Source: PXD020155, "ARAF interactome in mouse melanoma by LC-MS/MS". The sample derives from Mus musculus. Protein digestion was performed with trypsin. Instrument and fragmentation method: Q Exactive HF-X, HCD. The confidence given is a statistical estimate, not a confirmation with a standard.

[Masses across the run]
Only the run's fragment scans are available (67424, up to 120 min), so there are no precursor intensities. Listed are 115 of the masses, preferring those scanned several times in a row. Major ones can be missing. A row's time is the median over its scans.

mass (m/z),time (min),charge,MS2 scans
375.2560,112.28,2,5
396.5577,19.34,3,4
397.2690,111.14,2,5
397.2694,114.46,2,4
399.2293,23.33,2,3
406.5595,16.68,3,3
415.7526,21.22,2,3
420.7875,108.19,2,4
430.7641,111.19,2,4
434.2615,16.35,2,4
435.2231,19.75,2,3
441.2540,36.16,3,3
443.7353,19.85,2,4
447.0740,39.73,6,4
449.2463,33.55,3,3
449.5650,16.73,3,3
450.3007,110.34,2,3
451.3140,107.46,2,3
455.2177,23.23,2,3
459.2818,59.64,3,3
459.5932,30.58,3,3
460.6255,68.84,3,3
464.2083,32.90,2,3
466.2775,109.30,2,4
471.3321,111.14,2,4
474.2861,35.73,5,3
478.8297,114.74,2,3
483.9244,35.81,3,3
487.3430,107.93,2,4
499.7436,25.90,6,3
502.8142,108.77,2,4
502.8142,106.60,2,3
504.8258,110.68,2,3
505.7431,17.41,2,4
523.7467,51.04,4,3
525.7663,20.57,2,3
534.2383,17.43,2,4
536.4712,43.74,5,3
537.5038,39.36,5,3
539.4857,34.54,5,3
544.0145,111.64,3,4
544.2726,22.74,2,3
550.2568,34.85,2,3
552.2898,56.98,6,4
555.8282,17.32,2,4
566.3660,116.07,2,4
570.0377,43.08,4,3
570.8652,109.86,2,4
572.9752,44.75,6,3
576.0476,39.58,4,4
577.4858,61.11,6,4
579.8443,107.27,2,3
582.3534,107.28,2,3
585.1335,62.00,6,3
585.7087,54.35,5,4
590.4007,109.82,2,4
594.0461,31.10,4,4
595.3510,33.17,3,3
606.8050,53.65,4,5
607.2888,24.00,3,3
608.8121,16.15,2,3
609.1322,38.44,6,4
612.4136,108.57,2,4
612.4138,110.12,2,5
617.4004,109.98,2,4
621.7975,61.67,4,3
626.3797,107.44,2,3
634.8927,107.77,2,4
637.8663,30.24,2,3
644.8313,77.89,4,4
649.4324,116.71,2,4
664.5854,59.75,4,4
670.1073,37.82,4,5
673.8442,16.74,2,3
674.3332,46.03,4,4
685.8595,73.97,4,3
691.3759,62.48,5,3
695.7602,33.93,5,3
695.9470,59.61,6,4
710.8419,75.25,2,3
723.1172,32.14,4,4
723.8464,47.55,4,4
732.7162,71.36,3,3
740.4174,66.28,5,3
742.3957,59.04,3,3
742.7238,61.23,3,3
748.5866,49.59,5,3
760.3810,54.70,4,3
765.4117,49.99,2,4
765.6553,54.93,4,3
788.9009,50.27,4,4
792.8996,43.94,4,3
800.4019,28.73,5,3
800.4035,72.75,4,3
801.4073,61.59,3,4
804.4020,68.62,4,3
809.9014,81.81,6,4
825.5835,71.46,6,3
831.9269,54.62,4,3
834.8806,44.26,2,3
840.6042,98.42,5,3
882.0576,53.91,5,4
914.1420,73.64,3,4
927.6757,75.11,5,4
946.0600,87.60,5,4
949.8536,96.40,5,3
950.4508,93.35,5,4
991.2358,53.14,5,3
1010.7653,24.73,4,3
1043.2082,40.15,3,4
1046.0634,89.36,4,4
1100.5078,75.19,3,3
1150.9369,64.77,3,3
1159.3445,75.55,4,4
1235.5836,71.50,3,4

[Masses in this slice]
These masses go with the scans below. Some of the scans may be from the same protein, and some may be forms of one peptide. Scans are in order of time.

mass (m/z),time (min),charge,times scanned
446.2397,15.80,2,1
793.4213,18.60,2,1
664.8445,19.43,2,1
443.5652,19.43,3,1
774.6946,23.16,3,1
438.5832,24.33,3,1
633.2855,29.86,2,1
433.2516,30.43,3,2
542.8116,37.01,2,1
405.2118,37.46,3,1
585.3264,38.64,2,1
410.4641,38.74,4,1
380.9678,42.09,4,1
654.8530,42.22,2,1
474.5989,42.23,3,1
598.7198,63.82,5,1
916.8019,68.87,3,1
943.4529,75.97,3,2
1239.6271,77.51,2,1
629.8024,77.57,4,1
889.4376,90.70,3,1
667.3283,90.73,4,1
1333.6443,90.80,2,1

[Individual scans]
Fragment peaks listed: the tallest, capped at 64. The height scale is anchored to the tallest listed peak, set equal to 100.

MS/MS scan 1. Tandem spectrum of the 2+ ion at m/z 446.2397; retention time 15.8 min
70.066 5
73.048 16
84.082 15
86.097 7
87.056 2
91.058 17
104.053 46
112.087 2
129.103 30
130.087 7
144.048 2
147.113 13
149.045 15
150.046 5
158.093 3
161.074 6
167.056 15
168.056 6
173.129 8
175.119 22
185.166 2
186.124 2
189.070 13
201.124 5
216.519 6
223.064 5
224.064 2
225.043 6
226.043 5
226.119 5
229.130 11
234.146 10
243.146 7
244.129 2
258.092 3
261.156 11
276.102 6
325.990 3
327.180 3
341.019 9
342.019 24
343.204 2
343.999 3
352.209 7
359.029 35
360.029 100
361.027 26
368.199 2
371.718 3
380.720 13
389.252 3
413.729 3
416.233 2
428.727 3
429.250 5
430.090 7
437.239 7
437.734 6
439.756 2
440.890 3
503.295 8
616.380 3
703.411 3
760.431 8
Sequence: MGSINKNK
Probability correct: 0.99
Peaks accounted for:
mz,ion
147.113,y1
261.156,y2
389.252,y3
503.295,y4
616.380,y5
703.411,y6
352.209,y6++
760.431,y7
380.720,y7++
189.070,b2
276.102,b3
129.103,y1-H2O
130.087,y1-NH3
243.146,y2-H2O
244.129,y2-NH3
343.204,y6-H2O++
371.718,y7-H2O++
258.092,b3-H2O
161.074,a2
437.239,precursor-H2O++
84.082,immonium K-NH3
86.097,immonium L/I
87.056,immonium N
104.053,immonium M

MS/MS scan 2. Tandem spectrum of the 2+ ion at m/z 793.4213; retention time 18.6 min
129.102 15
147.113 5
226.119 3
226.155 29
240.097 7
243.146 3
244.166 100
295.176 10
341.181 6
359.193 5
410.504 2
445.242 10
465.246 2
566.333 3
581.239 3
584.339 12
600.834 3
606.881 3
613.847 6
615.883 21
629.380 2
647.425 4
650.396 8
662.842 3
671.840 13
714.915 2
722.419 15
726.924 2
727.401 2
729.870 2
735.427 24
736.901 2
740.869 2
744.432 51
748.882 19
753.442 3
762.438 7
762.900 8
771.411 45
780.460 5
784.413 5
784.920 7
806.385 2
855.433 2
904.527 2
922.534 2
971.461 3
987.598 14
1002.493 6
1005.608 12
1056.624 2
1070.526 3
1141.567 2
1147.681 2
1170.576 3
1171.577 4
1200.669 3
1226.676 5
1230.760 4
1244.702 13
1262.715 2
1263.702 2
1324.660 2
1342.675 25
Sequence: STS(ph)PKPKPVPKDPK
Probability correct: 0.95
Peaks accounted for:
mz,ion
147.113,y1
244.166,y2
359.193,y3
584.339,y5
780.460,y7
1005.608,y9
1230.760,y11
615.883,y11++
581.239,b5
806.385,b7
1002.493,b9
1342.675,b12
671.840,b12++
129.102,y1-H2O
226.155,y2-H2O
341.181,y3-H2O
566.333,y5-H2O
987.598,y9-H2O
606.881,y11-H2O++
650.396,y12-H3PO4++
904.527,b9-H3PO4
1244.702,b12-H3PO4
1324.660,b12-H2O
662.842,b12-H2O++
744.432,precursor-H3PO4++
784.413,precursor-H2O++
647.425,int. PKPKPV
784.920,precursor-H2O++ 13C

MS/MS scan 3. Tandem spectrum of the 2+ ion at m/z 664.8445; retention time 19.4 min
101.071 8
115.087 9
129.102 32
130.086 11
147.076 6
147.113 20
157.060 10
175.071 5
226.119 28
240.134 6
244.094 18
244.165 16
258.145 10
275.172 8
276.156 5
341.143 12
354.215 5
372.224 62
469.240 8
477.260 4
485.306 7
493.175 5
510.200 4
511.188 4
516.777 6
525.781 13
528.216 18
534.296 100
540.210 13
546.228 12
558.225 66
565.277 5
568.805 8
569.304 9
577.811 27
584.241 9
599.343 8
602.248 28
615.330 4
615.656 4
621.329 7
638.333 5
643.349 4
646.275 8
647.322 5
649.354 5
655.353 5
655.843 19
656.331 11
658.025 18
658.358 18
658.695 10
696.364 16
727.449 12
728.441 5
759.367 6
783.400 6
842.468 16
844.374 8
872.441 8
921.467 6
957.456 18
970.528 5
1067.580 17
Sequence: SSSPQDKNLPQK
Probability correct: 0.99
Peaks accounted for:
mz,ion
147.113,y1
275.172,y2
372.224,y3
485.306,y4
599.343,y5
727.449,y6
842.468,y7
970.528,y8
1067.580,y9
534.296,y9++
577.811,y10++
621.329,y11++
175.071,b2
602.248,b6
844.374,b8
957.456,b9
129.102,y1-H2O
130.086,y1-NH3
258.145,y2-NH3
354.215,y3-H2O
477.260,y8-NH3++
525.781,y9-NH3++
568.805,y10-H2O++
569.304,y10-NH3++
157.060,b2-H2O
244.094,b3-H2O
341.143,b4-H2O
584.241,b6-H2O
147.076,a2
655.843,precursor-H2O++
656.331,precursor-NH3++
226.119,int. PQ
469.240,int. PQDK
696.364,int. PQDKNL
101.071,immonium Q

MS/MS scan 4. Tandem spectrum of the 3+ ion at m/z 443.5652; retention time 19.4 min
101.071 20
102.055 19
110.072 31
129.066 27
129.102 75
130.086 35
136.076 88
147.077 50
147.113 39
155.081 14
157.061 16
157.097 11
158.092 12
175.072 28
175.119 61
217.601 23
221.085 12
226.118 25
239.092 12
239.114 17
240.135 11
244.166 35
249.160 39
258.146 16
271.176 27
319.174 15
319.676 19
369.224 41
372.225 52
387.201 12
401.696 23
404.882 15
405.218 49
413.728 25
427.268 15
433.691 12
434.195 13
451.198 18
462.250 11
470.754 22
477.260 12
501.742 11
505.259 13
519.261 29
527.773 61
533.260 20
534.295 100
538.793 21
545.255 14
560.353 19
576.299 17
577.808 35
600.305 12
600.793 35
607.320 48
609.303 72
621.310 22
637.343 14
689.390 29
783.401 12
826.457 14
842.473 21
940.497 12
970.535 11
Same neutral mass as scan 3, in a different charge state and at about the same time. Shared peaks include that scan's b2, y1, y3, y7, y8, y9++ and y10++.
Sequence: SSSPQDKNLPQK
Probability correct: 0.99
Peaks accounted for:
mz,ion
147.113,y1
372.225,y3
842.473,y7
970.535,y8
534.295,y9++
577.808,y10++
175.072,b2
129.102,y1-H2O
130.086,y1-NH3
258.146,y2-NH3
477.260,y8-NH3++
157.061,b2-H2O
147.077,a2
101.071,immonium Q

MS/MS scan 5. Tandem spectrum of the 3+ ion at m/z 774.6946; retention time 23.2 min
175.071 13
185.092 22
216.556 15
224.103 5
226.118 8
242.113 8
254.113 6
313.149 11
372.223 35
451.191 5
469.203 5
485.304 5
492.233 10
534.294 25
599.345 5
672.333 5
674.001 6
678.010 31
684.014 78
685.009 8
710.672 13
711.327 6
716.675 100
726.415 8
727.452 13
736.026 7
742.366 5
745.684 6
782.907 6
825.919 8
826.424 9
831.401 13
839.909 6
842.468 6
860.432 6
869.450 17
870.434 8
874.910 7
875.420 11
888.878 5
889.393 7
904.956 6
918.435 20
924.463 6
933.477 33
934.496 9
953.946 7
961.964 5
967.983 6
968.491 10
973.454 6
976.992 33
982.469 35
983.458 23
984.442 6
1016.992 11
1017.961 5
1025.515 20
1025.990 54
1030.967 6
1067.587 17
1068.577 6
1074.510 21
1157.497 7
Compared with scan 3, the neutral mass is about 993.39 Da heavier. Shared peaks include that scan's b2, y3, y4, y5, y6, y7, y9 and y9++. Moved by the same mass, divided by the ion's charge: scan 3's y10++ to 1074.510 (y20++ here).
Sequence: SSPSGASSPRSSS(ph)PQDKNLPQK
Probability correct: 0.60
Other contenders: SSPSGASSPRS(ph)SSPQDKNLPQK (0.25); SSPSGASSPRSS(ph)SPQDKNLPQK (0.10)
These differ only in where the modification sits.
Peaks accounted for under the best match:
mz,ion
372.223,y3
485.304,y4
599.345,y5
727.452,y6
842.468,y7
1067.587,y9
534.294,y9++
831.401,y14++
874.910,y15++
918.435,y16++
953.946,y17++
982.469,y18++
1025.990,y19++
1074.510,y20++
716.675,y20+++
745.684,y21+++
175.071,b2
825.919,y15-H3PO4++
869.450,y16-H3PO4++
904.956,y17-H3PO4++
933.477,y18-H3PO4++
973.454,y18-H2O++
976.992,y19-H3PO4++
1016.992,y19-H2O++
1025.515,y20-H3PO4++
254.113,b3-H2O
469.203,b6-H2O
983.458,b11-H2O
984.442,b11-NH3
492.233,b11-H2O++
1157.497,b13-H3PO4
185.092,int. SP
224.103,int. PSG-H2O
226.118,int. PQ
242.113,int. PSG
313.149,int. PSGA
826.424,y15-H3PO4++ 13C
875.420,y15++ 13C

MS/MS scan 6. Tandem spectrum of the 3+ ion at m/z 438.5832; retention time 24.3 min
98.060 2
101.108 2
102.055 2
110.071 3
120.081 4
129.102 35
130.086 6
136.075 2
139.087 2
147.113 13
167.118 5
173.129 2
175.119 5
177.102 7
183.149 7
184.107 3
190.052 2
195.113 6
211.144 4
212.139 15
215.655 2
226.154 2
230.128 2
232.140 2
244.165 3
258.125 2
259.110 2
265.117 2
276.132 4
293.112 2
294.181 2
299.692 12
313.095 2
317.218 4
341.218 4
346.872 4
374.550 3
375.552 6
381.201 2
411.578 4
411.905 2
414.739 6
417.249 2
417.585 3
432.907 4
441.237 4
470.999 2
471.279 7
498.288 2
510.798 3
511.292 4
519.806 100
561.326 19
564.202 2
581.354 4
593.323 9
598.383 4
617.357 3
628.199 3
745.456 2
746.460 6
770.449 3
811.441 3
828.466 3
Sequence: KM(ox)PLTEPLRGR
Probability correct: 0.99
Peaks accounted for:
mz,ion
175.119,y1
232.140,y2
598.383,y5
299.692,y5++
828.466,y7
414.739,y7++
471.279,y8++
519.806,y9++
346.872,y9+++
593.323,y10++
581.354,y5-NH3
811.441,y7-NH3
510.798,y9-H2O++
511.292,y9-NH3++
561.326,y10-CH4SO++
212.139,b2-CH4SO
258.125,b2-H2O
259.110,b2-NH3
101.108,a1
417.249,precursor-CH4SO+++
432.907,precursor-NH3+++
183.149,int. PL-CO
211.144,int. PL
441.237,int. PLTE
102.055,immonium E
417.585,precursor-CH4SO+++ 13C

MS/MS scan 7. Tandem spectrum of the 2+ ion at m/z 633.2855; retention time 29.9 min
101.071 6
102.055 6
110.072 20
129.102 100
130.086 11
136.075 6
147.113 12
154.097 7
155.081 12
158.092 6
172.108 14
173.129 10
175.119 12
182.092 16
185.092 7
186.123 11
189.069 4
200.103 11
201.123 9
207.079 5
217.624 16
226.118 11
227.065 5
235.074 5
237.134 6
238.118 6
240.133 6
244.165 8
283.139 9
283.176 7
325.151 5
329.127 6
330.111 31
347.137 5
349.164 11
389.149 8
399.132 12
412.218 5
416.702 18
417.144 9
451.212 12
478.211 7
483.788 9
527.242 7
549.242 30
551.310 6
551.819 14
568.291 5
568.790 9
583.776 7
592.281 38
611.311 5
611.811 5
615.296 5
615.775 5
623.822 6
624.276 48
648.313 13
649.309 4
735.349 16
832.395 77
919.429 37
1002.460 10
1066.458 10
Sequence: QAM(ox)SPSVAECAR
Probability correct: 0.99
Peaks accounted for:
mz,ion
175.119,y1
349.164,y3
478.211,y4
549.242,y5
648.313,y6
735.349,y7
832.395,y8
416.702,y8++
919.429,y9
1066.458,y10
200.103,b2
347.137,b3
158.092,y1-NH3
451.212,y9-H2O++
1002.460,y10-CH4SO
182.092,b2-H2O
283.139,b3-CH4SO
329.127,b3-H2O
330.111,b3-NH3
417.144,b4-NH3
101.071,a1
172.108,a2
624.276,precursor-H2O++
185.092,int. SP
207.079,int. M(ox)S-CO
235.074,int. M(ox)S
102.055,immonium E

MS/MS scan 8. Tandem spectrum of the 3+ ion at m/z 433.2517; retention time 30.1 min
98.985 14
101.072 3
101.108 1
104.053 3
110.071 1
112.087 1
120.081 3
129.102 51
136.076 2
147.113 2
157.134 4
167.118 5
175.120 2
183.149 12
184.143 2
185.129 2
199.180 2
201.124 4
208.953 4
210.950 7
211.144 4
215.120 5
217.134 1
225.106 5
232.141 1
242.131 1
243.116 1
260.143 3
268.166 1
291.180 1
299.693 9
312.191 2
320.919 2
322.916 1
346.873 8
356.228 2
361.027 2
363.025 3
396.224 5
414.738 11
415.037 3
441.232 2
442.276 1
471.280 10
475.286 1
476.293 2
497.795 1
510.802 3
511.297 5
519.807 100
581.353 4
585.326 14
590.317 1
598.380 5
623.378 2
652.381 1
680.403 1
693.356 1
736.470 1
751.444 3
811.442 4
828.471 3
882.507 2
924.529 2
Relative to scan 6, the neutral mass is about 15.99 Da lighter. Recurring here: that scan's y2, y5, y5++, y7, y7++, y8++, y9++ and y9+++. Moved by the same mass, divided by the ion's charge: scan 6's y10++ to 585.326.
Sequence: KMPLTEPLRGR
Probability correct: 0.99
Peaks accounted for:
mz,ion
175.120,y1
232.141,y2
598.380,y5
299.693,y5++
828.471,y7
414.738,y7++
471.280,y8++
519.807,y9++
346.873,y9+++
585.326,y10++
260.143,b2
581.353,y5-NH3
291.180,y5-NH3++
811.442,y7-NH3
924.529,y8-NH3
510.802,y9-H2O++
511.297,y9-NH3++
242.131,b2-H2O
243.116,b2-NH3
101.108,a1
183.149,int. PL-CO
211.144,int. PL
312.191,int. PLT
441.232,int. PLTE
104.053,immonium M
112.087,immonium R-NH3

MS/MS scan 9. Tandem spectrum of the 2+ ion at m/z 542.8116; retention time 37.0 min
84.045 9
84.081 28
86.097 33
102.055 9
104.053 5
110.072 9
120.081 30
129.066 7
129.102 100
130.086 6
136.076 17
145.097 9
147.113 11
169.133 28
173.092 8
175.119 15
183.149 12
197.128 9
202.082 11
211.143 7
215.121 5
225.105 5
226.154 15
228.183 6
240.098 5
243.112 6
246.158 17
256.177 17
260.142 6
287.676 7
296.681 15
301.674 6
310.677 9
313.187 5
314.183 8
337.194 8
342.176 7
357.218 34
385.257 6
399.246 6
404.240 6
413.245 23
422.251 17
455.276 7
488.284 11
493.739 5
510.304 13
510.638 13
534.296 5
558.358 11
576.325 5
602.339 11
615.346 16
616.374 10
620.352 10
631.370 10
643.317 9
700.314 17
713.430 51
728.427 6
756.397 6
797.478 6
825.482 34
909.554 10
Compared with scan 8, this peptide measures about 213.12 Da lighter. Recurring here: scan 8's b2 and y1. Shifted by that mass, divided by the ion's charge: scan 8's y5 to 385.257 (y3 here), y7 to 615.346 (y5 here), y9++ to 413.245 (y7++ here).
Sequence: KMPLTEPLR
Probability correct: 0.99
Peaks accounted for:
mz,ion
175.119,y1
385.257,y3
615.346,y5
728.427,y6
825.482,y7
413.245,y7++
260.142,b2
404.240,y7-H2O++
342.176,b6-NH3++
534.296,precursor-NH3++
84.045,immonium E-H2O
84.081,immonium K-NH3
86.097,immonium L/I
102.055,immonium E
104.053,immonium M

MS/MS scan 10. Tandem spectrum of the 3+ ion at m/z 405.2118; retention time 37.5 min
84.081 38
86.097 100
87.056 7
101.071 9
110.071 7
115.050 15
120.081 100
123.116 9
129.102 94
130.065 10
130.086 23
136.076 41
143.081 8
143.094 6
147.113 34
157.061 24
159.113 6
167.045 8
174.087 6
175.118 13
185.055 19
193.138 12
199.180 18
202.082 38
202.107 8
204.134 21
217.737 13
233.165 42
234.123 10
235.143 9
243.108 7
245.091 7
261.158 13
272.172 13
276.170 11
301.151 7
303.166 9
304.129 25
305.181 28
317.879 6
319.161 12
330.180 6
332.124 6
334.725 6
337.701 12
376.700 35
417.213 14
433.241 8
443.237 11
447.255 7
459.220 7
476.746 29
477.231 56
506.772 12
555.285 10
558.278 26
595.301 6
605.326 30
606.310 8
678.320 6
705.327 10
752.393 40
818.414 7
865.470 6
Sequence: SNFLFKGDGTK
Probability correct: 0.99
Peaks accounted for:
mz,ion
147.113,y1
305.181,y3
477.231,y5
605.326,y6
303.166,y6++
752.393,y7
376.700,y7++
865.470,y8
433.241,y8++
506.772,y9++
202.082,b2
129.102,y1-H2O
130.086,y1-NH3
459.220,y5-H2O
555.285,y10-NH3++
185.055,b2-NH3
332.124,b3-NH3
174.087,a2
233.165,int. FL-CO
261.158,int. FL
276.170,int. FK
301.151,int. KGD
84.081,immonium K-NH3
86.097,immonium L/I
87.056,immonium N
120.081,immonium F

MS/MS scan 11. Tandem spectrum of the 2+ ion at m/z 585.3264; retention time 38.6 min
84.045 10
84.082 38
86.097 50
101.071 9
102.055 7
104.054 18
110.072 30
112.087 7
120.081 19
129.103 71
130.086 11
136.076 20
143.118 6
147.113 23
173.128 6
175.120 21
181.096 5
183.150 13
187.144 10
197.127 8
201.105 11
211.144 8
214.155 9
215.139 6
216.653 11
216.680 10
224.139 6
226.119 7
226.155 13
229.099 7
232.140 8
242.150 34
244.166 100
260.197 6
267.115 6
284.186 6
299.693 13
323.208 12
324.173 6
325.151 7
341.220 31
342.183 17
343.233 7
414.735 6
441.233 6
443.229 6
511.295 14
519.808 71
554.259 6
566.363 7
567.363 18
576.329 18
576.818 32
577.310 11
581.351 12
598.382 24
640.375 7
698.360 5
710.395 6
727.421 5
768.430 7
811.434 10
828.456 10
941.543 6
Relative to scan 8, the neutral mass is about 128.10 Da lighter. Recurring here: that scan's y1, y2, y5, y5++, y7, y7++ and y9++.
Sequence: MPLTEPLRGR
Probability correct: 0.99
Peaks accounted for:
mz,ion
175.120,y1
232.140,y2
598.382,y5
299.693,y5++
727.421,y6
828.456,y7
414.735,y7++
941.543,y8
519.808,y9++
229.099,b2
342.183,b3
443.229,b4
581.351,y5-NH3
710.395,y6-NH3
811.434,y7-NH3
511.295,y9-NH3++
324.173,b3-H2O
554.259,b5-H2O
201.105,a2
576.329,precursor-H2O++
576.818,precursor-NH3++
441.233,int. PLTE
84.045,immonium E-H2O
86.097,immonium L/I
102.055,immonium E
104.054,immonium M
112.087,immonium R-NH3

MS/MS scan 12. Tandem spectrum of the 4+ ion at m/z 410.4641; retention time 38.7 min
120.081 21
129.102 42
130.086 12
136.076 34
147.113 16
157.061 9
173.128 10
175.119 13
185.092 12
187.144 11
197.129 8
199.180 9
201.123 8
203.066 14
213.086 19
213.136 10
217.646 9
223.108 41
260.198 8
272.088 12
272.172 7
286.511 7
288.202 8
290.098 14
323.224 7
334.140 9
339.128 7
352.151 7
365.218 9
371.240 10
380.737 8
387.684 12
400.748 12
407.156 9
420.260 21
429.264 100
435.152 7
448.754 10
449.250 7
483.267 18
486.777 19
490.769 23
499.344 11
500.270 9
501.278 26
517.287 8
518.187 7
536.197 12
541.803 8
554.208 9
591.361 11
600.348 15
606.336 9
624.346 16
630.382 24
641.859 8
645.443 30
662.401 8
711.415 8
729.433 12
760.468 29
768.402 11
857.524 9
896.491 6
Sequence: SDSYTLDPDTLRKK
Probability correct: 0.99
Peaks accounted for:
mz,ion
147.113,y1
645.443,y5
323.224,y5++
760.468,y6
380.737,y6++
857.524,y7
429.264,y7++
286.511,y7+++
486.777,y8++
203.066,b2
290.098,b3
554.208,b5
129.102,y1-H2O
130.086,y1-NH3
420.260,y7-H2O++
272.088,b3-H2O
435.152,b4-H2O
536.197,b5-H2O
334.140,int. SYT-H2O
352.151,int. SYT
371.240,int. TLR
711.415,int. PDTLRK
136.076,immonium Y

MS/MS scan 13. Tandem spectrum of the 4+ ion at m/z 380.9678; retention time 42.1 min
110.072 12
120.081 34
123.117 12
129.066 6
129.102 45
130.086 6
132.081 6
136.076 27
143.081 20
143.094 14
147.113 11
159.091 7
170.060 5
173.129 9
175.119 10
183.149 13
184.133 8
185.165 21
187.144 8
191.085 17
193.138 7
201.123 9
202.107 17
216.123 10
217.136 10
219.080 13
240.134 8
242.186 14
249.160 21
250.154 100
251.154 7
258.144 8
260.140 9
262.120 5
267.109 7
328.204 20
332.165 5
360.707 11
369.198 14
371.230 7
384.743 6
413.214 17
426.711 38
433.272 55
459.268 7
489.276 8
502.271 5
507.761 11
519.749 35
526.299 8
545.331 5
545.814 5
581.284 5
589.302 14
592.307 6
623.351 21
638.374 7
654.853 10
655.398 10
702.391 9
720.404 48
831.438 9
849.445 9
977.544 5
Sequence: VLSMLKEPPLHEK
Probability correct: 0.99
Peaks accounted for:
mz,ion
147.113,y1
413.214,y3
526.299,y4
623.351,y5
720.404,y6
360.707,y6++
849.445,y7
977.544,y8
489.276,y8++
545.814,y9++
654.853,y11++
129.102,y1-H2O
130.086,y1-NH3
258.144,y2-H2O
702.391,y6-H2O
831.438,y7-H2O
185.165,a2
332.165,int. LSM
371.230,int. LKE
502.271,int. MLKE
110.072,immonium H

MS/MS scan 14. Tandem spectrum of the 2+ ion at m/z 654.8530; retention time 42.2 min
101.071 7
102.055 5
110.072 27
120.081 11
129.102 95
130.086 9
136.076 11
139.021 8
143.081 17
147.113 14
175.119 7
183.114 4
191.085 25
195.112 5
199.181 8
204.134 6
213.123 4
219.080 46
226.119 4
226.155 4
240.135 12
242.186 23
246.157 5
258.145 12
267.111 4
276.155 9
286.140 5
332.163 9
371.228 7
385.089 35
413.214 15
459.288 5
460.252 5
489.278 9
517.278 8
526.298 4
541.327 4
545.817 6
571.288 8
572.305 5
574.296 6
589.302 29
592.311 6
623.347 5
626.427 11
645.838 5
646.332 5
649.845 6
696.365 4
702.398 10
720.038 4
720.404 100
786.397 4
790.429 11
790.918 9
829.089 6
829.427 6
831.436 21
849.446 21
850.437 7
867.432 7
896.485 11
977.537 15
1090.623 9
Relative to scan 13, the neutral mass is about 212.15 Da lighter. Shared peaks include scan 13's y3, y4, y5, y6, y7, y8, y8++ and y9++.
Sequence: SMLKEPPLHEK
Probability correct: 0.99
Peaks accounted for:
mz,ion
147.113,y1
276.155,y2
413.214,y3
526.298,y4
623.347,y5
720.404,y6
849.446,y7
977.537,y8
489.278,y8++
1090.623,y9
545.817,y9++
219.080,b2
332.163,b3
589.302,b5
896.485,b8
517.278,b9++
129.102,y1-H2O
130.086,y1-NH3
258.145,y2-H2O
702.398,y6-H2O
831.436,y7-H2O
571.288,b5-H2O
191.085,a2
195.112,int. PP
242.186,int. LK
267.111,int. HE
371.228,int. LKE
574.296,int. PPLHE
102.055,immonium E
110.072,immonium H

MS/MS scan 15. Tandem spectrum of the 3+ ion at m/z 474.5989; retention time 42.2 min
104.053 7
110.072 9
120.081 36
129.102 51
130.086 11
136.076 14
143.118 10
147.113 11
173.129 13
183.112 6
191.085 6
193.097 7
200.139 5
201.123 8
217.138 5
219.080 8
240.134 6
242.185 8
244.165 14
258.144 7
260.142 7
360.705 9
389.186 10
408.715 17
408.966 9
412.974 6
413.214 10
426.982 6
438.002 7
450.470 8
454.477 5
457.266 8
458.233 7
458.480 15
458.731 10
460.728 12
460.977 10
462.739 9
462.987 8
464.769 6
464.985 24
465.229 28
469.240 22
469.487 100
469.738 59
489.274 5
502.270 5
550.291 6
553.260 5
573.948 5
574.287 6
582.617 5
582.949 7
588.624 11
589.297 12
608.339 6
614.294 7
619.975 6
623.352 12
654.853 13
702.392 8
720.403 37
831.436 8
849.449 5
Compared with scan 13, the neutral mass is about 99.07 Da lighter. Shared peaks include scan 13's y1, y3, y5, y6, y6++, y7, y8++ and y11++.
Sequence: LSMLKEPPLHEK
Probability correct: 0.99
Peaks accounted for:
mz,ion
147.113,y1
413.214,y3
623.352,y5
720.403,y6
360.705,y6++
849.449,y7
489.274,y8++
654.853,y11++
201.123,b2
702.392,b6
129.102,y1-H2O
130.086,y1-NH3
258.144,y2-H2O
831.436,y7-H2O
183.112,b2-H2O
173.129,a2
502.270,int. MLKE
104.053,immonium M
110.072,immonium H

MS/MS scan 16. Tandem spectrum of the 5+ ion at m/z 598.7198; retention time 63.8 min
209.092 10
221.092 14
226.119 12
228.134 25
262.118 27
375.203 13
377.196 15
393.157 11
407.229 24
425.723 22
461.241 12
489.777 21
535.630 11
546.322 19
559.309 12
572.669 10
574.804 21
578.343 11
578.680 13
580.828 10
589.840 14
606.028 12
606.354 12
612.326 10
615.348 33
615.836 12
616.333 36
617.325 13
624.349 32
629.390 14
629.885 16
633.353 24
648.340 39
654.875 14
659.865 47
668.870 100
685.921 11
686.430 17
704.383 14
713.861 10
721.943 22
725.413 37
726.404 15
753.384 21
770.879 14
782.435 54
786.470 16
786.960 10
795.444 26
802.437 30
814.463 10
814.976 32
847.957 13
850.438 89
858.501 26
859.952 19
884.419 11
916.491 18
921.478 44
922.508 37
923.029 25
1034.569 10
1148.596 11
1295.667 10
Sequence: LKNRHSLEISSALNMFNIAPHGPDISK
Probability correct: 0.99
Peaks accounted for:
mz,ion
559.309,y5
616.333,y6
753.384,y7
377.196,y7++
850.438,y8
425.723,y8++
921.478,y9
461.241,y9++
1034.569,y10
1148.596,y11
574.804,y11++
1295.667,y12
648.340,y12++
713.861,y13++
770.879,y14++
489.777,b8++
546.322,b9++
589.840,b10++
633.353,b11++
668.870,b12++
725.413,b13++
782.435,b14++
847.957,b15++
580.828,b10-H2O++
624.349,b11-H2O++
659.865,b12-H2O++
228.134,int. LN
262.118,int. FN
375.203,int. FNI
393.157,int. NMF

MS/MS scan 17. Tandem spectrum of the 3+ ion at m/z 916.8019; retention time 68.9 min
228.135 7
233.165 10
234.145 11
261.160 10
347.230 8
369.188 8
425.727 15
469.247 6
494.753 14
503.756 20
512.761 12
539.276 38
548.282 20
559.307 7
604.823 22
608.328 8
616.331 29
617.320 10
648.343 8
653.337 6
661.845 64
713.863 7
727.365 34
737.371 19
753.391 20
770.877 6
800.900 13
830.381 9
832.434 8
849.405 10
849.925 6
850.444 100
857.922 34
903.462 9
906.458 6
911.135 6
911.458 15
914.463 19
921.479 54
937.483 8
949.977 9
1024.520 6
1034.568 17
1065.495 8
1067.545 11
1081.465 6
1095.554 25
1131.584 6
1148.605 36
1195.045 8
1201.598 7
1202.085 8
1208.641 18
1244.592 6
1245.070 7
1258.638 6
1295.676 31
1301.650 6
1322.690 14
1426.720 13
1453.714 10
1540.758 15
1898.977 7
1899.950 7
Against scan 16, the neutral mass is about 241.18 Da lighter. The peaks in common include that scan's y7, y9, y10, y11, y12, y12++, y13++ and y14++. Moved by the same mass, divided by the ion's charge: that scan's b8++ to 369.188 (b6++ here), b9++ to 425.727 (b7++ here), b10++ to 469.247 (b8++ here), b11++ to 512.761 (b9++ here), b12++ to 548.282 (b10++ here).
Sequence: NRHSLEISSALNMFNIAPHGPDISK
Probability correct: 0.99
Peaks accounted for:
mz,ion
234.145,y2
347.230,y3
559.307,y5
616.331,y6
753.391,y7
921.479,y9
1034.568,y10
1148.605,y11
1295.676,y12
648.343,y12++
1426.720,y13
713.863,y13++
1540.758,y14
770.877,y14++
906.458,y17++
608.328,b5
737.371,b6
369.188,b6++
425.727,b7++
937.483,b8
469.247,b8++
1024.520,b9
512.761,b9++
1095.554,b10
548.282,b10++
1208.641,b11
604.823,b11++
1322.690,b12
661.845,b12++
1453.714,b13
727.365,b13++
800.900,b14++
857.922,b15++
914.463,b16++
1898.977,b17
949.977,b17++
1201.598,b22++
1301.650,b24++
903.462,y9-H2O
1131.584,y11-NH3
832.434,b7-H2O
503.756,b9-H2O++
539.276,b10-H2O++
653.337,b12-NH3++
849.405,b15-NH3++
911.135,precursor-NH3+++
228.135,int. LN

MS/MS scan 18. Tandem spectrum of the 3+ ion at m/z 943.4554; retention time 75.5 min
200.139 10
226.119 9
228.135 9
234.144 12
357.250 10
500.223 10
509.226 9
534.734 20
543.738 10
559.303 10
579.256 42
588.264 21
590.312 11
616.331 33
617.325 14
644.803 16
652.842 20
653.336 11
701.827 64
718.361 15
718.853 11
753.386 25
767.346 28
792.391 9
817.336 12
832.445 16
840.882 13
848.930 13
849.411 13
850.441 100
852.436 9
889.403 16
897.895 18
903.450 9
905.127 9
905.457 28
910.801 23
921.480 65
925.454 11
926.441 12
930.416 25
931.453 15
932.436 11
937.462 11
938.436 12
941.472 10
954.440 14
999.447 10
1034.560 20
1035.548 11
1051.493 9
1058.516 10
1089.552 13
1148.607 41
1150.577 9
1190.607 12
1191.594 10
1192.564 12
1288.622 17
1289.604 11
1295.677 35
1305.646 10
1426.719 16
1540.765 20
Sequence: unknown

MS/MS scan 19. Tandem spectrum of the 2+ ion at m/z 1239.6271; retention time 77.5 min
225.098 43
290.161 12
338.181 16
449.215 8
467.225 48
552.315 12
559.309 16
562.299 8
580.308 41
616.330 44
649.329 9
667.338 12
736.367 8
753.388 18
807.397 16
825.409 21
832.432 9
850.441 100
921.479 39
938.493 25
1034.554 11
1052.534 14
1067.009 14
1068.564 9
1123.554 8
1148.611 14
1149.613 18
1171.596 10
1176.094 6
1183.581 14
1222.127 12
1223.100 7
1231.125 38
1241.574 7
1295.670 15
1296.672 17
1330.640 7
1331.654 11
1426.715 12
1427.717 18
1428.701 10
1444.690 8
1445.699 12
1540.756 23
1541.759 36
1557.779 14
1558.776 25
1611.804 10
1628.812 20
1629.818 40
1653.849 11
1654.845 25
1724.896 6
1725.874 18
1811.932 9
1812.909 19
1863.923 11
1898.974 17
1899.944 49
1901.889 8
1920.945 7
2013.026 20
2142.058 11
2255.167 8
Against scan 17, this peptide measures about 270.14 Da lighter. The peaks in common include scan 17's y6, y7, y9, y10, y11, y12, y13 and y14. Moved by the same mass: that scan's b5 to 338.181 (b3 here), b6 to 467.225 (b4 here), b8 to 667.338 (b6 here), b10 to 825.409 (b8 here), b11 to 938.493 (b9 here).
Sequence: HSLEISSALNMFNIAPHGPDISK
Probability correct: 0.99
Peaks accounted for:
mz,ion
559.309,y5
616.330,y6
753.388,y7
850.441,y8
921.479,y9
1034.554,y10
1148.611,y11
1295.670,y12
1426.715,y13
1540.756,y14
1653.849,y15
1724.896,y16
225.098,b2
338.181,b3
467.225,b4
580.308,b5
667.338,b6
825.409,b8
938.493,b9
1052.534,b10
1183.581,b11
1330.640,b12
1444.690,b13
1557.779,b14
1628.812,b15
1725.874,b16
832.432,y8-H2O
449.215,b4-H2O
562.299,b5-H2O
649.329,b6-H2O
736.367,b7-H2O
807.397,b8-H2O
552.315,a5
1231.125,precursor-NH3++
1149.613,y11 13C
1296.672,y12 13C
1331.654,b12 13C
1427.717,y13 13C
1445.699,b13 13C
1541.759,y14 13C
1558.776,b14 13C

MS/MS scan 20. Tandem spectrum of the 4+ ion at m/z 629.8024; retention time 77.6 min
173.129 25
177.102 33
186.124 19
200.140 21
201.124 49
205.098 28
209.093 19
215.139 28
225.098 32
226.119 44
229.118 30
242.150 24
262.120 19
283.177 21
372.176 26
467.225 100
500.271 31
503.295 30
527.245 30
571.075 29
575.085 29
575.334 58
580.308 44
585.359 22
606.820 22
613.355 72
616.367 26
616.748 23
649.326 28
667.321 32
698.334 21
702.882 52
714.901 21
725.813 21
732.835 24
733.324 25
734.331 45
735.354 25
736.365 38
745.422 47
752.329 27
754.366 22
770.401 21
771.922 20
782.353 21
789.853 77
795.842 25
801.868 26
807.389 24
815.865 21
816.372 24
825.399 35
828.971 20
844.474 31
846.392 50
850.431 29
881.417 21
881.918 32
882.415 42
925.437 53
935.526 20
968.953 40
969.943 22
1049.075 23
Sequence: not identified

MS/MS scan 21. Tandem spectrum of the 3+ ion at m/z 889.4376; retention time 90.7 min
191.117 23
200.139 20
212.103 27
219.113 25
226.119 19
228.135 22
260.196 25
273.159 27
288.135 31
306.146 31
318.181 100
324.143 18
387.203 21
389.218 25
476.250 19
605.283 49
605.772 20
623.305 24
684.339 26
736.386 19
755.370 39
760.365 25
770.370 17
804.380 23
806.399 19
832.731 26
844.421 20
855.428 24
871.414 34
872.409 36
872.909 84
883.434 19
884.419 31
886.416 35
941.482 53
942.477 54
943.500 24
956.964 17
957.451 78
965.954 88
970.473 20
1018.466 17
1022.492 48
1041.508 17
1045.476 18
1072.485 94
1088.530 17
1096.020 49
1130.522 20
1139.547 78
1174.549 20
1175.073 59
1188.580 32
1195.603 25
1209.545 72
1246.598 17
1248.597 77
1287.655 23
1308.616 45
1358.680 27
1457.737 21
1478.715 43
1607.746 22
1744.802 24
Sequence: AVFASFLWHEGIVHDAMACSSFLK
Probability correct: 0.99
Peaks accounted for:
mz,ion
260.196,y2
684.339,y6
755.370,y7
886.416,y8
957.451,y9
1072.485,y10
1209.545,y11
605.283,y11++
1308.616,y12
1478.715,y14
1607.746,y15
804.380,y15++
1744.802,y16
872.909,y16++
965.954,y17++
1022.492,y18++
1096.020,y19++
1139.547,y20++
1175.073,y21++
1248.597,y22++
832.731,y22+++
318.181,b3
389.218,b4
476.250,b5
1188.580,b10
623.305,b11++
1358.680,b12
1457.737,b13
855.428,b15++
1130.522,b21++
956.964,y17-H2O++
883.434,precursor-H2O+++
191.117,int. FA-CO
219.113,int. FA
288.135,int. FAS-H2O
306.146,int. FAS
324.143,int. WH

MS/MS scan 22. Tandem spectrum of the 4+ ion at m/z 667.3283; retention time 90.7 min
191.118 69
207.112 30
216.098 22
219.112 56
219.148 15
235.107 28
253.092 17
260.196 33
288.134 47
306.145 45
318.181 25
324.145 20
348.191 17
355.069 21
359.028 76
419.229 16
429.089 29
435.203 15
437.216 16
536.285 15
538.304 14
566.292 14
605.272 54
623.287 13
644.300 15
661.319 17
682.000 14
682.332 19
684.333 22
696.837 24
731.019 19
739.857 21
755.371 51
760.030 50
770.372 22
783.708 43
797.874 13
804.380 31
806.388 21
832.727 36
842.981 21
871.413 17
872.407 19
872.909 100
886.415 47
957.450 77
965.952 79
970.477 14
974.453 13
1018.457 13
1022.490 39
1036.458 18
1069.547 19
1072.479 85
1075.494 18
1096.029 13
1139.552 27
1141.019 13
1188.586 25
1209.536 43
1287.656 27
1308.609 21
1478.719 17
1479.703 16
The same neutral mass as scan 21, at another charge and at about the same time. Recurring here: scan 21's y14, y15++, y16++, y17++, y18++, y19++, y20++ and y22+++.
Sequence: AVFASFLWHEGIVHDAMACSSFLK
Probability correct: 0.99
Peaks accounted for:
mz,ion
260.196,y2
684.333,y6
755.371,y7
886.415,y8
957.450,y9
1072.479,y10
1209.536,y11
605.272,y11++
1308.609,y12
1478.719,y14
739.857,y14++
804.380,y15++
872.909,y16++
965.952,y17++
644.300,y17+++
1022.490,y18++
682.000,y18+++
1096.029,y19++
731.019,y19+++
1139.552,y20++
760.030,y20+++
783.708,y21+++
832.727,y22+++
318.181,b3
1188.586,b10
435.203,y8-NH3++
191.118,int. FA-CO
207.112,int. SF-CO
219.112,int. FA
235.107,int. SF
253.092,int. HD
288.134,int. FAS-H2O
306.145,int. FAS
324.145,int. WH
348.191,int. SFL
419.229,int. ASFL
437.216,int. HEGI
682.332,y18+++ 13C

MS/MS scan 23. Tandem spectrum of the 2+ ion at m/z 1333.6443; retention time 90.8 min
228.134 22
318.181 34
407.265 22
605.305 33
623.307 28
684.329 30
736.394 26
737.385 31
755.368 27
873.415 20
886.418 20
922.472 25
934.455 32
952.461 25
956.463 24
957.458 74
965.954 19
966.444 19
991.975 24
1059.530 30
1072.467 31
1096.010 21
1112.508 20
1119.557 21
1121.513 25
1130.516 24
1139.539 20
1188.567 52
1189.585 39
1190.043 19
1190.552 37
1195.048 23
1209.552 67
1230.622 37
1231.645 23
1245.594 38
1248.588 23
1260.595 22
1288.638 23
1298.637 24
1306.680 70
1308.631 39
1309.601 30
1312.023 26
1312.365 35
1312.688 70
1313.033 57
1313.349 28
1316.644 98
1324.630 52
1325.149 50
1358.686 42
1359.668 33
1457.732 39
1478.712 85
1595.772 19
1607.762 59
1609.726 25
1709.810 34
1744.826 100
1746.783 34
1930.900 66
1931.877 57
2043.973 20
Same neutral mass as scan 22, in a different charge state and at about the same time. Recurring here: that scan's y9, y10, y11, y12, y14, y17++, y19++ and y20++.
Sequence: AVFASFLWHEGIVHDAMACSSFLK
Probability correct: 0.99
Peaks accounted for:
mz,ion
407.265,y3
684.329,y6
755.368,y7
886.418,y8
957.458,y9
1072.467,y10
1209.552,y11
1308.631,y12
1478.712,y14
1607.762,y15
1744.826,y16
1930.900,y17
965.954,y17++
2043.973,y18
1096.010,y19++
1139.539,y20++
1248.588,y22++
318.181,b3
623.307,b6
736.394,b7
922.472,b8
1059.530,b9
1188.567,b10
1245.594,b11
1358.686,b12
1457.732,b13
1709.810,b15
956.463,b17++
991.975,b18++
1130.516,b21++
1260.595,b23++
605.305,b6-H2O
1121.513,b21-H2O++
1195.048,b22-H2O++
1324.630,precursor-H2O++
1325.149,precursor-NH3++

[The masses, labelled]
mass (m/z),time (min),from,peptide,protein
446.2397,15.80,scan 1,MGSINKNK,Mycbp2
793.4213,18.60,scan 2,STS(ph)PKPKPVPKDPK,Mycbp2
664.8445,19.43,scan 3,SSSPQDKNLPQK,Mycbp2
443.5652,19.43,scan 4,SSSPQDKNLPQK,Mycbp2
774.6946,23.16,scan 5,SSPSGASSPRSSS(ph)PQDKNLPQK (site uncertain),Mycbp2
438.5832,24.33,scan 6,KM(ox)PLTEPLRGR,Mycbp2
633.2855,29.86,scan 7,QAM(ox)SPSVAECAR,Mycbp2
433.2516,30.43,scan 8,KMPLTEPLRGR,Mycbp2
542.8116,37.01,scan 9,KMPLTEPLR,Mycbp2
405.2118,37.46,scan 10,SNFLFKGDGTK,Mycbp2
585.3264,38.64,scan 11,MPLTEPLRGR,Mycbp2
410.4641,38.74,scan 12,SDSYTLDPDTLRKK,Mycbp2
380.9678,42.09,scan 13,VLSMLKEPPLHEK,Mycbp2
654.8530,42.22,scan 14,SMLKEPPLHEK,Mycbp2
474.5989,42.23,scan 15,LSMLKEPPLHEK,Mycbp2
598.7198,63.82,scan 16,LKNRHSLEISSALNMFNIAPHGPDISK,Mycbp2
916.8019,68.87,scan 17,NRHSLEISSALNMFNIAPHGPDISK,Mycbp2
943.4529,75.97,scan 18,not assigned,-
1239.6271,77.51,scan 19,HSLEISSALNMFNIAPHGPDISK,Mycbp2
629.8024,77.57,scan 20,not assigned,-
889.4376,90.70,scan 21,AVFASFLWHEGIVHDAMACSSFLK,Mycbp2
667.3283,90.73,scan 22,AVFASFLWHEGIVHDAMACSSFLK,Mycbp2
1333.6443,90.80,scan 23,AVFASFLWHEGIVHDAMACSSFLK,Mycbp2

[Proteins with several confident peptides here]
- Scans 1, 2, 3, 4, 5, 6, 7, 8, 9, 10, 11, 12, 13, 14, 15, 16, 17, 19, 21, 22 and 23: 17 peptides of E3 ubiquitin-protein ligase MYCBP2 (Mycbp2, Q7TPH6). These scans cover residues 2904-2925, 2943-2981, 3076-3086, 3093-3128 and 3157-3204 of its 4749 residues.